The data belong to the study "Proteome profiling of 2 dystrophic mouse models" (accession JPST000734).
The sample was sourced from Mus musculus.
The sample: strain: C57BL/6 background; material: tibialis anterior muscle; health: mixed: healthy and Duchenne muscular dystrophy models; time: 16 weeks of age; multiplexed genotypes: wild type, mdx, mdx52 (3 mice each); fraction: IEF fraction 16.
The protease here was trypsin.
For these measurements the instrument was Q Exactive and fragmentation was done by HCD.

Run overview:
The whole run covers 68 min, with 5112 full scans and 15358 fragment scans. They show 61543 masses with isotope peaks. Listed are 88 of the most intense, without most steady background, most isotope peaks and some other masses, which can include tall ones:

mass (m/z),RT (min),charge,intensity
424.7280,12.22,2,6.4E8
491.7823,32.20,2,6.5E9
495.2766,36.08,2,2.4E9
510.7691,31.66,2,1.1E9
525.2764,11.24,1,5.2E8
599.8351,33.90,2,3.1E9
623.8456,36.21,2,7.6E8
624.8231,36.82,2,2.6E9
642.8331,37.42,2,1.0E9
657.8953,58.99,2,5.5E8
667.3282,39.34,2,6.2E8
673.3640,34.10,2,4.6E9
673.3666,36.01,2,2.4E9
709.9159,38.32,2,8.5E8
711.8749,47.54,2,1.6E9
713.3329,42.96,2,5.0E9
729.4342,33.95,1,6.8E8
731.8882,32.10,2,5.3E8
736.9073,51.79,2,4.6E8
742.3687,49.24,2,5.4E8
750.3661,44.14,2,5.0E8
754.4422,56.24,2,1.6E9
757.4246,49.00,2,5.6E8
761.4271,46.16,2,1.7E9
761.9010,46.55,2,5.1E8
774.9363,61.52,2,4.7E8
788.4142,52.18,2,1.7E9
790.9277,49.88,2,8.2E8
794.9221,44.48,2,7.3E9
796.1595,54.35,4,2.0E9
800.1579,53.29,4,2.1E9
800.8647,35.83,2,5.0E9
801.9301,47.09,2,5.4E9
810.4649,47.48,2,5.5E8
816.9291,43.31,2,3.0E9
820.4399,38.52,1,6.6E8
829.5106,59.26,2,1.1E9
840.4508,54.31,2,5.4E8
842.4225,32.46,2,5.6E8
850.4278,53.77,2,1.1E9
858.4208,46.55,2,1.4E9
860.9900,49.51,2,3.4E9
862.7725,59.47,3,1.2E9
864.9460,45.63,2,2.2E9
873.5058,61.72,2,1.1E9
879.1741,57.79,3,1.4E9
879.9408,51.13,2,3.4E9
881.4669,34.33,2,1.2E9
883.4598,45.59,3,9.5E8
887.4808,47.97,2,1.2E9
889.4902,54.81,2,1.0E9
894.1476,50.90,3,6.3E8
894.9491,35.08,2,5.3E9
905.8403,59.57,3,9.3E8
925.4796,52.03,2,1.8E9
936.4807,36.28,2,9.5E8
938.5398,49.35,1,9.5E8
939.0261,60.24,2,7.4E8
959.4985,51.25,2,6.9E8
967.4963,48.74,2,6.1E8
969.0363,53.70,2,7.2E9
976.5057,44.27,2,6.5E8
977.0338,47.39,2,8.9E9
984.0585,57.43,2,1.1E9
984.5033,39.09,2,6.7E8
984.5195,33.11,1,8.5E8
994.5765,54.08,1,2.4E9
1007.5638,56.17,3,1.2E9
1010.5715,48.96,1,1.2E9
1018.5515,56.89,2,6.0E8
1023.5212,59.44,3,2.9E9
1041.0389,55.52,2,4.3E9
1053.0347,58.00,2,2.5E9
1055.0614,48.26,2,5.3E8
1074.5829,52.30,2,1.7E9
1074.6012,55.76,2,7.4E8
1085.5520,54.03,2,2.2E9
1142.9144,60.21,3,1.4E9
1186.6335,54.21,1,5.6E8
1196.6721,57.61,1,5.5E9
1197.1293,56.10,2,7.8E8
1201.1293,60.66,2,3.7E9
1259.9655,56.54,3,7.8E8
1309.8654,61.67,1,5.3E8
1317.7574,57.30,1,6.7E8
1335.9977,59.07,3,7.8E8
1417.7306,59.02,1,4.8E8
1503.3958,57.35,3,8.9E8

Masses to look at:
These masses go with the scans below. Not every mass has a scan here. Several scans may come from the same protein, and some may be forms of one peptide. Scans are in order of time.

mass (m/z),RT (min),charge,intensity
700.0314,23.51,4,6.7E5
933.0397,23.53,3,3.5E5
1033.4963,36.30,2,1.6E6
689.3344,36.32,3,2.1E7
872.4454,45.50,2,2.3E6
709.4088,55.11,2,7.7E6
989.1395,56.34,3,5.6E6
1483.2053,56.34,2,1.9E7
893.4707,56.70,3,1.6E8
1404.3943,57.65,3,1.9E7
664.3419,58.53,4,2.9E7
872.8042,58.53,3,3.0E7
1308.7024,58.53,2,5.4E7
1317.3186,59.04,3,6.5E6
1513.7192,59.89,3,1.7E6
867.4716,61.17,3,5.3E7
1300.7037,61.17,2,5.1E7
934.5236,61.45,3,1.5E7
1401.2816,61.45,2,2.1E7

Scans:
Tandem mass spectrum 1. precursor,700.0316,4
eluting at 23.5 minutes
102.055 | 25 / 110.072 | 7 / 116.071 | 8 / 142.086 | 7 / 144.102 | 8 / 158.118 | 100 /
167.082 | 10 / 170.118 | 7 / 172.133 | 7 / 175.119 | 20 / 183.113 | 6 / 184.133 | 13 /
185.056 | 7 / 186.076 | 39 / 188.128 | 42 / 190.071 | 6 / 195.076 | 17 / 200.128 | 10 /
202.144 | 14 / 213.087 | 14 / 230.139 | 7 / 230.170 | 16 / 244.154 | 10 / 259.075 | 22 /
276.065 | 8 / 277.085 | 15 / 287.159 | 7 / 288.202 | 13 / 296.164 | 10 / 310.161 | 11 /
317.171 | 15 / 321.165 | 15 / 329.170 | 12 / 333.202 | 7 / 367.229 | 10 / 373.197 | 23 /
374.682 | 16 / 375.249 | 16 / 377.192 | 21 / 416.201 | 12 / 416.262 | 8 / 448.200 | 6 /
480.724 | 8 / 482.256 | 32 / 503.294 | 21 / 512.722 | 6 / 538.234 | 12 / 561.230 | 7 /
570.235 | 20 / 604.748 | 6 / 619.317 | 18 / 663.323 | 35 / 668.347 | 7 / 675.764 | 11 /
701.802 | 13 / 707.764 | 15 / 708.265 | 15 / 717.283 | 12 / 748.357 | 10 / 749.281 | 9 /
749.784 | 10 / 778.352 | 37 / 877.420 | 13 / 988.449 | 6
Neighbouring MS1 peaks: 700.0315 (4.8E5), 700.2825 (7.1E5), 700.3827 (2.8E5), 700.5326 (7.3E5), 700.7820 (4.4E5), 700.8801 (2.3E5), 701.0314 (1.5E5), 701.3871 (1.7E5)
Peaks accounted for: 175.119 y1 | 288.202 y2 | 416.262 y3 | 503.294 y4 | 663.323 y5 | 778.352 y6 | 877.420 y7 | 367.229 b1 | 482.256 b2 | 619.317 b3 | 310.161 b3²⁺ | 748.357 b4 | 374.682 b4²⁺ | 448.200 b5²⁺ | 512.722 b6²⁺ | 570.235 b7²⁺ | 707.764 b9²⁺ | 988.449 y8-H2O | 561.230 b7-H2O²⁺ | 749.281 b10-H2O²⁺ | 102.055 imm(E) | 110.072 imm(H) | 230.170 whole tag | 708.265 b9²⁺ isotope | 749.784 b10-H2O²⁺ isotope
Peptide candidates:
1. (tmt)-HDHEM(ox)EDC(cam)DTEM(ox)EVDC(cam)SQLR	99%

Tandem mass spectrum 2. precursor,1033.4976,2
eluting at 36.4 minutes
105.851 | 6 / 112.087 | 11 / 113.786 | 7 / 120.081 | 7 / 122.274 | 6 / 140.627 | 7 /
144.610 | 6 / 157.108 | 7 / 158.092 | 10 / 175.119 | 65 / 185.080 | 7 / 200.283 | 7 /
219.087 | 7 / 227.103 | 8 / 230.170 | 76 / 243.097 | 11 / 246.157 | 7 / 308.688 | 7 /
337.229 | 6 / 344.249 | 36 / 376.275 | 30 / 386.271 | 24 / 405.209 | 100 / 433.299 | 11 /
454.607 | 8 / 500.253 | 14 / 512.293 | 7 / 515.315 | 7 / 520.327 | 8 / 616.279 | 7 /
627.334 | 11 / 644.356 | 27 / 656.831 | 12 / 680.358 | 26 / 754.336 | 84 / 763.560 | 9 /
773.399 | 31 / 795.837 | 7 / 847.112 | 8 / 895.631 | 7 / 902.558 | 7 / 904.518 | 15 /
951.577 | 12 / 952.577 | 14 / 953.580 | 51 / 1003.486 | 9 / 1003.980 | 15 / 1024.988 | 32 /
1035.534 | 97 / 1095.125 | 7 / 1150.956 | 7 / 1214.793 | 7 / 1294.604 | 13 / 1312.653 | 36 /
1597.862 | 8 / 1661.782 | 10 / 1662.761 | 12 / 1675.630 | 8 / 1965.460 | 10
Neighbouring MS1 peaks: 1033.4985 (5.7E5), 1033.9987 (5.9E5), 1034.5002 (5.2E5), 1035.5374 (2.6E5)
Peaks accounted for: 175.119 y1 | 405.209 y3 | 754.336 y6 | 386.271 b1 | 515.315 b2 | 644.356 b3 | 773.399 b4 | 1312.653 b9 | 656.831 b9²⁺ | 1661.782 b12 | 157.108 y1-H2O | 158.092 y1-NH3 | 627.334 b3-NH3 | 1024.988 precursor-NH3²⁺ | 227.103 int EP | 112.087 imm(R-NH3) | 120.081 imm(F) | 230.170 whole tag
Peptide candidates:
1. (tmt)-REEEPEVVDSFDTER	99%

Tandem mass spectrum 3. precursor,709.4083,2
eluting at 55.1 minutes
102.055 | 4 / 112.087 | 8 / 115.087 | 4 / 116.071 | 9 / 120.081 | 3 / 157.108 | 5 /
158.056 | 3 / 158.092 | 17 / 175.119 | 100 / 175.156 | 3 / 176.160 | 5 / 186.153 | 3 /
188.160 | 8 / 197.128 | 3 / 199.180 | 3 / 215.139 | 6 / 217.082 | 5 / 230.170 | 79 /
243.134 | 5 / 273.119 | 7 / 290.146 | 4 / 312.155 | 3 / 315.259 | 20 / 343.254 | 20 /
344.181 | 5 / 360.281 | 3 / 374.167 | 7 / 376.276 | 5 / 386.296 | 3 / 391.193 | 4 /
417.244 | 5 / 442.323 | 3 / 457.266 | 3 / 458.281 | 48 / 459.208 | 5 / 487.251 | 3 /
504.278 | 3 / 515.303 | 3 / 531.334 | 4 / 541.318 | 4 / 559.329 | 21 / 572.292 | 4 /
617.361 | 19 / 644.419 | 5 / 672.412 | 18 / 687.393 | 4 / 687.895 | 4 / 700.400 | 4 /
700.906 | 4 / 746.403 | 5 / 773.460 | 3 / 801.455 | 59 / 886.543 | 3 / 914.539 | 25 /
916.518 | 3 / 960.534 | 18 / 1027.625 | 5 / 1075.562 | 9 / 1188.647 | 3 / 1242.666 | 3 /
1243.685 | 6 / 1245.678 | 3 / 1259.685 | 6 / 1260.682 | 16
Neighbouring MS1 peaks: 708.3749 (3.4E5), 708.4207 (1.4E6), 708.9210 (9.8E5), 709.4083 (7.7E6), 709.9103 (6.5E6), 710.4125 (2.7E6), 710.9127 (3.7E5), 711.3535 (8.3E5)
Peaks accounted for: 175.119 y1 | 290.146 y2 | 391.193 y3 | 504.278 y4 | 617.361 y5 | 746.403 y6 | 960.534 y8 | 1075.562 y9 | 343.254 b1 | 458.281 b2 | 559.329 b3 | 672.412 b4 | 801.455 b5 | 914.539 b6 | 1027.625 b7 | 157.108 y1-H2O | 158.092 y1-NH3 | 273.119 y2-NH3 | 374.167 y3-NH3 | 487.251 y4-NH3 | 541.318 b3-H2O | 315.259 a1 | 531.334 a3 | 644.419 a4 | 773.460 a5 | 886.543 a6 | 700.400 precursor-H2O²⁺ | 197.128 int TI-H2O | 215.139 int TI | 217.082 int DT | 243.134 int IE | 344.181 int TIE | 457.266 int TIEI | 459.208 int DTIE | 102.055 imm(E) | 112.087 imm(R-NH3) | 230.170 whole tag | 700.906 precursor-H2O²⁺ isotope
Peptide candidates:
1. (tmt)-IDTIEIITDR	99%

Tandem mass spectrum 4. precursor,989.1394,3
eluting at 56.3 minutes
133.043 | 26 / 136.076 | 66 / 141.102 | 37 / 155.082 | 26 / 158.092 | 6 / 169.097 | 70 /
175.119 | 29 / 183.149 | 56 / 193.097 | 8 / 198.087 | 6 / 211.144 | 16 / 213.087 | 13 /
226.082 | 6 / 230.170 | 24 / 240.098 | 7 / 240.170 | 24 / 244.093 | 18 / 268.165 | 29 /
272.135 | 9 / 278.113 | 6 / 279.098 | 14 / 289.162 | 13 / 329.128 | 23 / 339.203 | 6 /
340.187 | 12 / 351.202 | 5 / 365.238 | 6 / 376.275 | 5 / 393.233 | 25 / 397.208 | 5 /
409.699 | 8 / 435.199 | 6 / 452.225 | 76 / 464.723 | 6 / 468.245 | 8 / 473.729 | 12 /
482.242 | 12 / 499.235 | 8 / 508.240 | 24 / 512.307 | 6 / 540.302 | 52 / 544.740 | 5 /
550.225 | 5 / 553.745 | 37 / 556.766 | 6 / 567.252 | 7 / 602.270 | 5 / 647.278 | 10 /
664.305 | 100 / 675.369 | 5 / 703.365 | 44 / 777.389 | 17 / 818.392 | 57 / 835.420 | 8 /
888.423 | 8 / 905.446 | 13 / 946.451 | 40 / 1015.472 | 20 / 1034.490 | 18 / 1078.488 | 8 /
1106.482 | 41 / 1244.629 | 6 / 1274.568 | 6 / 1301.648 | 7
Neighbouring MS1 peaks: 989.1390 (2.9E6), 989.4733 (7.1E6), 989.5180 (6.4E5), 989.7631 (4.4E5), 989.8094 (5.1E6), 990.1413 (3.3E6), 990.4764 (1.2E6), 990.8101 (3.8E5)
Peaks accounted for: 175.119 y1 | 289.162 y2 | 452.225 y3 | 567.252 y4 | 664.305 y5 | 777.389 y6 | 905.446 y7 | 1034.490 y8 | 1244.629 y10 | 1301.648 y11 | 393.233 b1 | 540.302 b2 | 703.365 b3 | 818.392 b4 | 946.451 b5 | 1106.482 b6 | 1274.568 b8 | 158.092 y1-NH3 | 272.135 y2-NH3 | 435.199 y3-NH3 | 550.225 y4-NH3 | 647.278 y5-NH3 | 888.423 y7-NH3 | 365.238 a1 | 512.307 a2 | 675.369 a3 | 1078.488 a6 | 141.102 int PA-CO | 155.082 int GP | 169.097 int PA | 183.149 int PI-CO | 211.144 int PI | 213.087 int PD | 244.093 int DQ | 268.165 int PAV | 278.113 int YN | 279.098 int YD | 329.128 int C(cam)PA | 339.203 int QLP | 340.187 int PIE | 397.208 int GPIE | 468.245 int PIEQ | 133.043 imm(C(cam)) | 136.076 imm(Y) | 230.170 whole tag
Peptide candidates:
1. (tmt)-YFYDQC(cam)PAVAGYGPIEQLPDYNR	99%

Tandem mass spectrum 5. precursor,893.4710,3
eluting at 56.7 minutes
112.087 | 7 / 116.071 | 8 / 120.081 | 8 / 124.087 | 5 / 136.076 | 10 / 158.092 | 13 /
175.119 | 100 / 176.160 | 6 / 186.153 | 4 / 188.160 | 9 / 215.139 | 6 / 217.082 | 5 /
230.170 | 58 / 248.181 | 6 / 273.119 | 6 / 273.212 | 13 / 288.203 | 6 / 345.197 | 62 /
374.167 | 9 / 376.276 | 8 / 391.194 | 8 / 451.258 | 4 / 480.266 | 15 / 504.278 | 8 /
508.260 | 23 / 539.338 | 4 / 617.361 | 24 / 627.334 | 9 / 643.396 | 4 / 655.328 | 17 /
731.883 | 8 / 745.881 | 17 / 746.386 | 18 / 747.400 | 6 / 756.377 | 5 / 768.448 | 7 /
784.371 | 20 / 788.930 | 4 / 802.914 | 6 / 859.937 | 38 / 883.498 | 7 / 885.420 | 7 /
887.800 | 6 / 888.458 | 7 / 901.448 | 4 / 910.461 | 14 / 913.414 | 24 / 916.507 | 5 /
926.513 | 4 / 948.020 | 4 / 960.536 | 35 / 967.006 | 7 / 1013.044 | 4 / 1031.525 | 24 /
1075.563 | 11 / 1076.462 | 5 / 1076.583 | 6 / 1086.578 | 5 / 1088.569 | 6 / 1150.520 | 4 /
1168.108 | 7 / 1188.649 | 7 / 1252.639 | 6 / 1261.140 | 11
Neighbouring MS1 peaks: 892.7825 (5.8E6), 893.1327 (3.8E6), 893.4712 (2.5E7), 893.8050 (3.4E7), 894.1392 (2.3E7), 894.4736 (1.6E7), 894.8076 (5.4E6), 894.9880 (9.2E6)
Against scan 3, the neutral mass is about 1260.59 Da heavier. The peaks in common include that scan's y1, y3, y4, y5, y8 and y9.
Peaks accounted for: 175.119 y1 | 391.194 y3 | 504.278 y4 | 617.361 y5 | 960.536 y8 | 1075.563 y9 | 1188.649 y10 | 883.498 y13²⁺ | 948.020 y14²⁺ | 345.197 b1 | 508.260 b2 | 655.328 b3 | 784.371 b4 | 913.414 b5 | 745.881 b8²⁺ | 859.937 b10²⁺ | 910.461 b11²⁺ | 967.006 b12²⁺ | 1031.525 b13²⁺ | 1252.639 b17²⁺ | 158.092 y1-NH3 | 273.119 y2-NH3 | 374.167 y3-NH3 | 901.448 b11-H2O²⁺ | 480.266 a2 | 627.334 a3 | 756.377 a4 | 885.420 a5 | 887.800 precursor-NH3³⁺ | 215.139 int TI | 217.082 int DT | 643.396 int GK(tmt)ID | 112.087 imm(R-NH3) | 120.081 imm(F) | 136.076 imm(Y) | 230.170 whole tag | 746.386 b8²⁺ isotope
Peptide candidates:
1. (tmt)-DYFEEYGK(tmt)IDTIEIITDR	99%

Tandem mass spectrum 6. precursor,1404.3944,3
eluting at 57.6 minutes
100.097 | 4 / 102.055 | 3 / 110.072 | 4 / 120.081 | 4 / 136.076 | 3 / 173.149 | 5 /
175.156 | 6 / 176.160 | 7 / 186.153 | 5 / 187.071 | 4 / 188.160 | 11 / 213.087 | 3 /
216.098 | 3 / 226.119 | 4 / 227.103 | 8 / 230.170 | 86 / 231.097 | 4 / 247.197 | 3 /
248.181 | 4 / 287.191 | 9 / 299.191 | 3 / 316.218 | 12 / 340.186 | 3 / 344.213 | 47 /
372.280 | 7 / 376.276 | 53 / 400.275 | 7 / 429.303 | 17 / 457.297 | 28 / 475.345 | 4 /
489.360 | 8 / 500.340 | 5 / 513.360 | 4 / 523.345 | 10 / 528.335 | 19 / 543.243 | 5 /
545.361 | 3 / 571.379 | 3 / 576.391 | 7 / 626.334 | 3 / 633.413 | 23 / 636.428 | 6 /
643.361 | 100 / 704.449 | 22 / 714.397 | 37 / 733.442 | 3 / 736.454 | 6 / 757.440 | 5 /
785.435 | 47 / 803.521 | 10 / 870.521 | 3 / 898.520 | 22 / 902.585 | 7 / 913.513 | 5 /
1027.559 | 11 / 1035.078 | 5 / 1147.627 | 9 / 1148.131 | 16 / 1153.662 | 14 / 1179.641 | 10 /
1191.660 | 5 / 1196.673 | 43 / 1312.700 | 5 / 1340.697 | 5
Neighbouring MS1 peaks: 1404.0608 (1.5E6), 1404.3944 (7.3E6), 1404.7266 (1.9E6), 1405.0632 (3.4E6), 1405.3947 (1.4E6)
Peaks accounted for: 376.276 y1 | 489.360 y2 | 576.391 y3 | 633.413 y4 | 704.449 y5 | 803.521 y6 | 902.585 y7 | 1191.660 y9 | 913.513 y12²⁺ | 1147.627 y16²⁺ | 344.213 b1 | 457.297 b2 | 528.335 b3 | 643.361 b4 | 714.397 b5 | 785.435 b6 | 898.520 b7 | 1027.559 b8 | 626.334 b4-NH3 | 316.218 a1 | 429.303 a2 | 500.340 a3 | 757.440 a6 | 870.521 a7 | 187.071 int AD | 213.087 int ET-H2O | 216.098 int TN | 227.103 int EP | 231.097 int ET | 340.186 int LEP | 102.055 imm(E) | 136.076 imm(Y) | 230.170 whole tag | 1148.131 y16²⁺ isotope
Peptide candidates:
1. (tmt)-NLADAAIETNTEDSLEPELENYK(tmt)C(cam)EVVAGSLK(tmt) selected as M+1	85%
2. (tmt)-NLADAAIETNTEDSLEPELEN(deam)YK(tmt)C(cam)EVVAGSLK(tmt)	10%
Deamidation and a 13C precursor both add about 1 Da.

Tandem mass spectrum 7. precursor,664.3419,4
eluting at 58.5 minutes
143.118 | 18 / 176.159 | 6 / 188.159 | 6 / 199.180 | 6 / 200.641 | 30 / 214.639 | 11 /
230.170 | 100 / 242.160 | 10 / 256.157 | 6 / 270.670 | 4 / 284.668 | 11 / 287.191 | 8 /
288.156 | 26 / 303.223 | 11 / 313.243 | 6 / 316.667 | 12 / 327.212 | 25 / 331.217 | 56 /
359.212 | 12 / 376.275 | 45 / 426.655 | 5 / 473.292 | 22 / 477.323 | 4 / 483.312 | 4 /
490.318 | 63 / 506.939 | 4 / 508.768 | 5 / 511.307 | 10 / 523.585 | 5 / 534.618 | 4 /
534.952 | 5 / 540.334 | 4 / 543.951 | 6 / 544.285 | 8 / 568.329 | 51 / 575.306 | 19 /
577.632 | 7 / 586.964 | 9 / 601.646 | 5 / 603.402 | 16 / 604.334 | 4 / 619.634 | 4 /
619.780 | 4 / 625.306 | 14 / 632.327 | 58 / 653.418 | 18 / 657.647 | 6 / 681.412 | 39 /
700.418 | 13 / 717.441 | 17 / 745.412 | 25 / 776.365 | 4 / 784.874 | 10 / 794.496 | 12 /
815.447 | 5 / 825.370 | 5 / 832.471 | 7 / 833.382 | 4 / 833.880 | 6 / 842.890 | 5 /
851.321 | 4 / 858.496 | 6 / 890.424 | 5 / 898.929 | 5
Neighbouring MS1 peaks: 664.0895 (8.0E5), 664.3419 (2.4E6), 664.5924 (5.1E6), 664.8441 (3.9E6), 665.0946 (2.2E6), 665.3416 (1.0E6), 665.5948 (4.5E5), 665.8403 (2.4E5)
Peaks accounted for: 376.275 y1 | 490.318 y2 | 603.402 y3 | 717.441 y4 | 832.471 y5 | 784.874 y11²⁺ | 898.929 y13²⁺ | 331.217 b1 | 575.306 b3 | 632.327 b4 | 745.412 b5 | 858.496 b6 | 473.292 y2-NH3 | 700.418 y4-NH3 | 815.447 y5-NH3 | 619.780 y8-NH3²⁺ | 776.365 y11-NH3²⁺ | 833.382 y12-H2O²⁺ | 833.880 y12-NH3²⁺ | 890.424 y13-NH3²⁺ | 511.307 b3-CH4SO | 568.329 b4-CH4SO | 681.412 b5-CH4SO | 794.496 b6-CH4SO | 303.223 a1 | 604.334 a4 | 230.170 whole tag
Peptide candidates:
1. (tmt)-TPM(ox)GIILDALEQQEDNINK(tmt) with a calcium ion in place of two protons (+37.947 Da) (unlocalised)	80%
2. (tmt)-TP(ox)MGIILDALEQQEDNINK(tmt) and a calcium ion in place of two protons (+37.947 Da), position not fixed by the fragments	10%
Positional isomers that this scan does not fully resolve.

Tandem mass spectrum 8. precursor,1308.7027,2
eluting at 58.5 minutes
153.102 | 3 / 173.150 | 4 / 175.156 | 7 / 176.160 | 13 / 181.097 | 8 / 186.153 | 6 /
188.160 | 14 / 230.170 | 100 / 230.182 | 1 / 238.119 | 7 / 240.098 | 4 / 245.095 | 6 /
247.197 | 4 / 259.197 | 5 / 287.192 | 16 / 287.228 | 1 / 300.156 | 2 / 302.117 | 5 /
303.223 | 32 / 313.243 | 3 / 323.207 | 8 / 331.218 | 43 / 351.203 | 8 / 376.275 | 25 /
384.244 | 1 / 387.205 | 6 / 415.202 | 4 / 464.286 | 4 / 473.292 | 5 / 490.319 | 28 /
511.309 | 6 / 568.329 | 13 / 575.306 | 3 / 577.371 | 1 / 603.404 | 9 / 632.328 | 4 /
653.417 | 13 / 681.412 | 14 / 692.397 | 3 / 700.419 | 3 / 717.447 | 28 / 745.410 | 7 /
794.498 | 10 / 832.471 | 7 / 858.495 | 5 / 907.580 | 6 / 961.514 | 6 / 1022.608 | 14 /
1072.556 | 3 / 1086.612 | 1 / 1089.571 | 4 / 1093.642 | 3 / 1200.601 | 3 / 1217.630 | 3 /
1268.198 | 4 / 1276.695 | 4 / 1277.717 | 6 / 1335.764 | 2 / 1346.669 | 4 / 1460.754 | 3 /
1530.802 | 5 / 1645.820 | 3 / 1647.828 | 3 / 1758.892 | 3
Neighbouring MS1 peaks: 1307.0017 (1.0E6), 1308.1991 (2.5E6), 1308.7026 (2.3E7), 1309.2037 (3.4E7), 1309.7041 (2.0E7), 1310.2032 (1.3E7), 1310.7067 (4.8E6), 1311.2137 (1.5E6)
Peaks accounted for: 376.275 y1 | 490.319 y2 | 603.404 y3 | 717.447 y4 | 832.471 y5 | 961.514 y6 | 1089.571 y7 | 1217.630 y8 | 1346.669 y9 | 1530.802 y11 | 1645.820 y12 | 1758.892 y13 | 331.218 b1 | 575.306 b3 | 632.328 b4 | 745.410 b5 | 858.495 b6 | 1086.612 b8 | 473.292 y2-NH3 | 700.419 y4-NH3 | 1072.556 y7-NH3 | 1200.601 y8-NH3 | 511.309 b3-CH4SO | 568.329 b4-CH4SO | 681.412 b5-CH4SO | 794.498 b6-CH4SO | 907.580 b7-CH4SO | 1022.608 b8-CH4SO | 1093.642 b9-CH4SO | 1335.764 b11-CH4SO | 303.223 a1 | 1276.695 precursor-CH4SO²⁺ | 245.095 int PM(ox) | 300.156 int LDA | 302.117 int PM(ox)G | 415.202 int PM(ox)GI | 230.170 whole tag
Peptide candidates:
1. (tmt)-TPM(ox)GIILDALEQQEDNINK(tmt)	99%

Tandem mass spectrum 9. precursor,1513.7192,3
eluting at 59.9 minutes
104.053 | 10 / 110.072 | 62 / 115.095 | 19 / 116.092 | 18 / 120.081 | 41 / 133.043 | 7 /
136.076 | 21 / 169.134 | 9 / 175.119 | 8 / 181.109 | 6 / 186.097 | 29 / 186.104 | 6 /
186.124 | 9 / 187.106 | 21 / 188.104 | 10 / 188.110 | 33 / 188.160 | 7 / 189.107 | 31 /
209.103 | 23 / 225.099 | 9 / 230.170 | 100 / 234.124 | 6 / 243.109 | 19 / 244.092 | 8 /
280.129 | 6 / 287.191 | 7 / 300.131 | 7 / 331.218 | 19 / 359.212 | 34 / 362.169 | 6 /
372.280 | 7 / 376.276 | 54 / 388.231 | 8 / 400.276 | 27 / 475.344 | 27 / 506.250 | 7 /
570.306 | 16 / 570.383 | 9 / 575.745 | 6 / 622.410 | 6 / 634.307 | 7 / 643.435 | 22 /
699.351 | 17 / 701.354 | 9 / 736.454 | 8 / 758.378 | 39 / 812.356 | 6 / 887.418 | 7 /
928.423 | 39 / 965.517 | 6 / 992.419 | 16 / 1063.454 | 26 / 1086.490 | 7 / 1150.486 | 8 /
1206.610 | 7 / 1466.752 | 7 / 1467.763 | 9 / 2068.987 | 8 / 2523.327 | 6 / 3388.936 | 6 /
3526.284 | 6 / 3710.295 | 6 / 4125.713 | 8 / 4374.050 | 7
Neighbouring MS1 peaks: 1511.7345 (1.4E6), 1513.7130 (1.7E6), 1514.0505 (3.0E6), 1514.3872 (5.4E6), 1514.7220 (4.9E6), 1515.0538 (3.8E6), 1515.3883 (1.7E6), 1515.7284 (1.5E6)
Peaks accounted for: 175.119 y1 | 388.231 y3 | 701.354 y6 | 758.378 y7 | 887.418 y8 | 1466.752 y14 | 359.212 b1 | 506.250 b2 | 634.307 b3 | 992.419 b6 | 1063.454 b7 | 1150.486 b8 | 186.104 y3-NH3²⁺ | 570.306 b3-CH4SO | 699.351 b4-CH4SO | 928.423 b6-CH4SO | 1086.490 b8-CH4SO | 331.218 a1 | 362.169 int VFD | 104.053 imm(M) | 110.072 imm(H) | 120.081 imm(F) | 136.076 imm(Y) | 230.170 whole tag | 1467.763 y14 isotope
Peptide candidates:
1. (tmt)-EM(ox)QENDASMQNVVFDYLHATAFQGTPLAQAVEGPSENVR	90%

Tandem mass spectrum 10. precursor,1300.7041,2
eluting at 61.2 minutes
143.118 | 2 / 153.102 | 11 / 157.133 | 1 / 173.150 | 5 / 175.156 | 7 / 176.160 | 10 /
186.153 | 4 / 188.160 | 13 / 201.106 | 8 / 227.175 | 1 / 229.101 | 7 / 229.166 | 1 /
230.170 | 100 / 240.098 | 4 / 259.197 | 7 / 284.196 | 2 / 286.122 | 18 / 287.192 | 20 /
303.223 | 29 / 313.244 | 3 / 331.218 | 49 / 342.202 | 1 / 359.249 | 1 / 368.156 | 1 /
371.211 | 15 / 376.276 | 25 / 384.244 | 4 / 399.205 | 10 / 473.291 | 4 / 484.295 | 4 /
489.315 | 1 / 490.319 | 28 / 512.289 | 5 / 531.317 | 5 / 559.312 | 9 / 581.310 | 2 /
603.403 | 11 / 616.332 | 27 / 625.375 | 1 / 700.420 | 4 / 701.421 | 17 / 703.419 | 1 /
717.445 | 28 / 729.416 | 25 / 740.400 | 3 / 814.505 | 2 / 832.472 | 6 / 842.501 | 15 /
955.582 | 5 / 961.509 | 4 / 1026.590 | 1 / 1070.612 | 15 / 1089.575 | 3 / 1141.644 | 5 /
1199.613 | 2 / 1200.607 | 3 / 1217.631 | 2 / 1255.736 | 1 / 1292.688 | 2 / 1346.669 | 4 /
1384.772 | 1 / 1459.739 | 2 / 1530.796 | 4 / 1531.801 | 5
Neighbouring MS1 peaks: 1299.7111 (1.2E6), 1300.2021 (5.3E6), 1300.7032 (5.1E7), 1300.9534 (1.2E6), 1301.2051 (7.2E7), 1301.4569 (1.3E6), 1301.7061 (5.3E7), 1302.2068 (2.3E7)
Relative to scan 8, this peptide measures about 16.00 Da lighter. Shared peaks include scan 8's y3, y4, y5, y6, y7, y8, y9 and y11. Moved by the same mass: that scan's b3 to 559.312, b4 to 616.332, b5 to 729.416, b6 to 842.501, b8 to 1070.612.
Peaks accounted for: 376.276 y1 | 490.319 y2 | 603.403 y3 | 717.445 y4 | 832.472 y5 | 961.509 y6 | 1089.575 y7 | 1217.631 y8 | 1346.669 y9 | 1530.796 y11 | 331.218 b1 | 559.312 b3 | 616.332 b4 | 729.416 b5 | 842.501 b6 | 955.582 b7 | 1070.612 b8 | 1141.644 b9 | 359.249 y1-NH3 | 473.291 y2-NH3 | 700.420 y4-NH3 | 1199.613 y8-H2O | 1200.607 y8-NH3 | 303.223 a1 | 531.317 a3 | 701.421 a5 | 814.505 a6 | 201.106 int PM-CO | 227.175 int II | 229.101 int PM | 284.196 int GII | 286.122 int PMG | 342.202 int ILD | 399.205 int PMGI | 512.289 int PMGII | 625.375 int PMGIIL | 230.170 whole tag | 1531.801 y11 isotope
Peptide candidates:
1. (tmt)-TPMGIILDALEQQEDNINK(tmt)	99%

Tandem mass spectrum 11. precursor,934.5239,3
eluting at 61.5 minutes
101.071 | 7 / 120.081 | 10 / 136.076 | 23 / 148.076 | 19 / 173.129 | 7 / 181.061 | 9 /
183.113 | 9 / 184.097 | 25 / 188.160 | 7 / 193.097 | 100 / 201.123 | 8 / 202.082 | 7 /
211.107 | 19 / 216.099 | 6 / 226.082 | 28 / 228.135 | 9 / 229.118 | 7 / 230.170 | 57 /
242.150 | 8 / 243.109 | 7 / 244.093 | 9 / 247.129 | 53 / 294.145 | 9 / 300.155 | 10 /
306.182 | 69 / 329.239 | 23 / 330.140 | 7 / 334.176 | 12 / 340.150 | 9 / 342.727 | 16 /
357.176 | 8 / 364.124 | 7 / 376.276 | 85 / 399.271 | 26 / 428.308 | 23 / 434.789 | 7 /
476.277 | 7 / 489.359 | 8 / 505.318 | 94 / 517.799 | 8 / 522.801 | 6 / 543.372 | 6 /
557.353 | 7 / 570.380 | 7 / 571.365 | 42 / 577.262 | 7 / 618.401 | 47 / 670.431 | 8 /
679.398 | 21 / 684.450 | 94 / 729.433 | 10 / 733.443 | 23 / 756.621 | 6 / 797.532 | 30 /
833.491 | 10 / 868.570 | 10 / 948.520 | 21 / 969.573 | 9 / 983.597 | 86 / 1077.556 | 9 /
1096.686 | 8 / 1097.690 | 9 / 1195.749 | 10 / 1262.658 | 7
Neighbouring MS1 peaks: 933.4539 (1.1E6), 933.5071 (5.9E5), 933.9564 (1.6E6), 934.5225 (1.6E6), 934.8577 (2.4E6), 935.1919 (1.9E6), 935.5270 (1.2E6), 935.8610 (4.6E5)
Peaks accounted for: 376.276 y1 | 505.318 y2 | 618.401 y3 | 833.491 y5 | 948.520 y6 | 1077.556 y7 | 329.239 b1 | 428.308 b2 | 571.365 b3 | 684.450 b4 | 797.532 b5 | 868.570 b6 | 983.597 b7 | 1096.686 b8 | 1195.749 b9 | 729.433 y4-NH3 | 543.372 a3 | 173.129 int SL-CO | 183.113 int SL-H2O | 201.123 int SL | 202.082 int NS | 216.099 int SQ | 228.135 int VQ | 229.118 int DI | 242.150 int QI | 243.109 int QN | 300.155 int LAD | 330.140 int QNS | 101.071 imm(Q) | 230.170 whole tag | 1097.690 b8 isotope
Peptide candidates:
1. (tmt)-VVE(me)LLADIVQNSSLEDSQIEK(tmt)	90%

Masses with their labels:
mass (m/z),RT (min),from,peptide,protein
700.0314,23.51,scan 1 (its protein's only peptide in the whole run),(tmt)-HDHEM(ox)EDC(cam)DTEM(ox)EVDC(cam)SQLR,Ranbp9 (rests on one peptide)
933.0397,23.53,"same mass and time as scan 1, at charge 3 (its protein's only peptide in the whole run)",(tmt)-HDHEM(ox)EDC(cam)DTEM(ox)EVDC(cam)SQLR,Ranbp9 (rests on one peptide)
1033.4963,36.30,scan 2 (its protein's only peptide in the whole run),(tmt)-REEEPEVVDSFDTER,Mrpl55 (rests on one peptide)
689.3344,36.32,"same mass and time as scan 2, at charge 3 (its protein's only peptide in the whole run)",(tmt)-REEEPEVVDSFDTER,Mrpl55 (rests on one peptide)
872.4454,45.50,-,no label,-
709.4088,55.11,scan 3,(tmt)-IDTIEIITDR,Hnrnpa2b1
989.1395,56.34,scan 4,(tmt)-YFYDQC(cam)PAVAGYGPIEQLPDYNR,Uqcrc1
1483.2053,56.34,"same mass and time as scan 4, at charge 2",(tmt)-YFYDQC(cam)PAVAGYGPIEQLPDYNR,Uqcrc1
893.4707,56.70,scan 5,(tmt)-DYFEEYGK(tmt)IDTIEIITDR,Hnrnpa2b1
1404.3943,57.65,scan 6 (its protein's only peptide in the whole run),(tmt)-NLADAAIETNTEDSLEPELENYK(tmt)C(cam)EVVAGSLK(tmt) selected as M+1,Vwa8 (rests on one peptide)
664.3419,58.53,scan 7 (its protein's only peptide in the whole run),"(tmt)-TPM(ox)GIILDALEQQEDNINK(tmt) and a calcium ion in place of two protons (+37.947 Da), position not fixed by the fragments (site uncertain)",Arl6ip5 (rests on one peptide)
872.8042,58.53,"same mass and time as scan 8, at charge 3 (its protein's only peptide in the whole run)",(tmt)-TPM(ox)GIILDALEQQEDNINK(tmt),Arl6ip5 (rests on one peptide)
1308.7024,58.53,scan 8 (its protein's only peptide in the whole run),(tmt)-TPM(ox)GIILDALEQQEDNINK(tmt),Arl6ip5 (rests on one peptide)
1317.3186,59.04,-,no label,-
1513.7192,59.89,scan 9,(tmt)-EM(ox)QENDASMQNVVFDYLHATAFQGTPLAQAVEGPSENVR,Uqcrc1
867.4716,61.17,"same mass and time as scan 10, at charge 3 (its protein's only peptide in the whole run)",(tmt)-TPMGIILDALEQQEDNINK(tmt),Arl6ip5 (rests on one peptide)
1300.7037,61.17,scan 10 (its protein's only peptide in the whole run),(tmt)-TPMGIILDALEQQEDNINK(tmt),Arl6ip5 (rests on one peptide)
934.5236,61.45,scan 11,(tmt)-VVE(me)LLADIVQNSSLEDSQIEK(tmt),Uqcrc1
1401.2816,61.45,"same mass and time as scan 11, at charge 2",(tmt)-VVE(me)LLADIVQNSSLEDSQIEK(tmt),Uqcrc1

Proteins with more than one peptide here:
- Scans 3 and 5: 2 peptides of Heterogeneous nuclear ribonucleoproteins A2/B1 (Hnrnpa2b1, O88569). These scans cover residues 130-147 of its 353 residues.
- Scans 4, 9 and 11: 3 peptides of Cytochrome b-c1 complex subunit 1, mitochondrial (Uqcrc1, Q9CZ13). These scans cover residues 143-163, 171-209 and 448-470 of its 480 residues.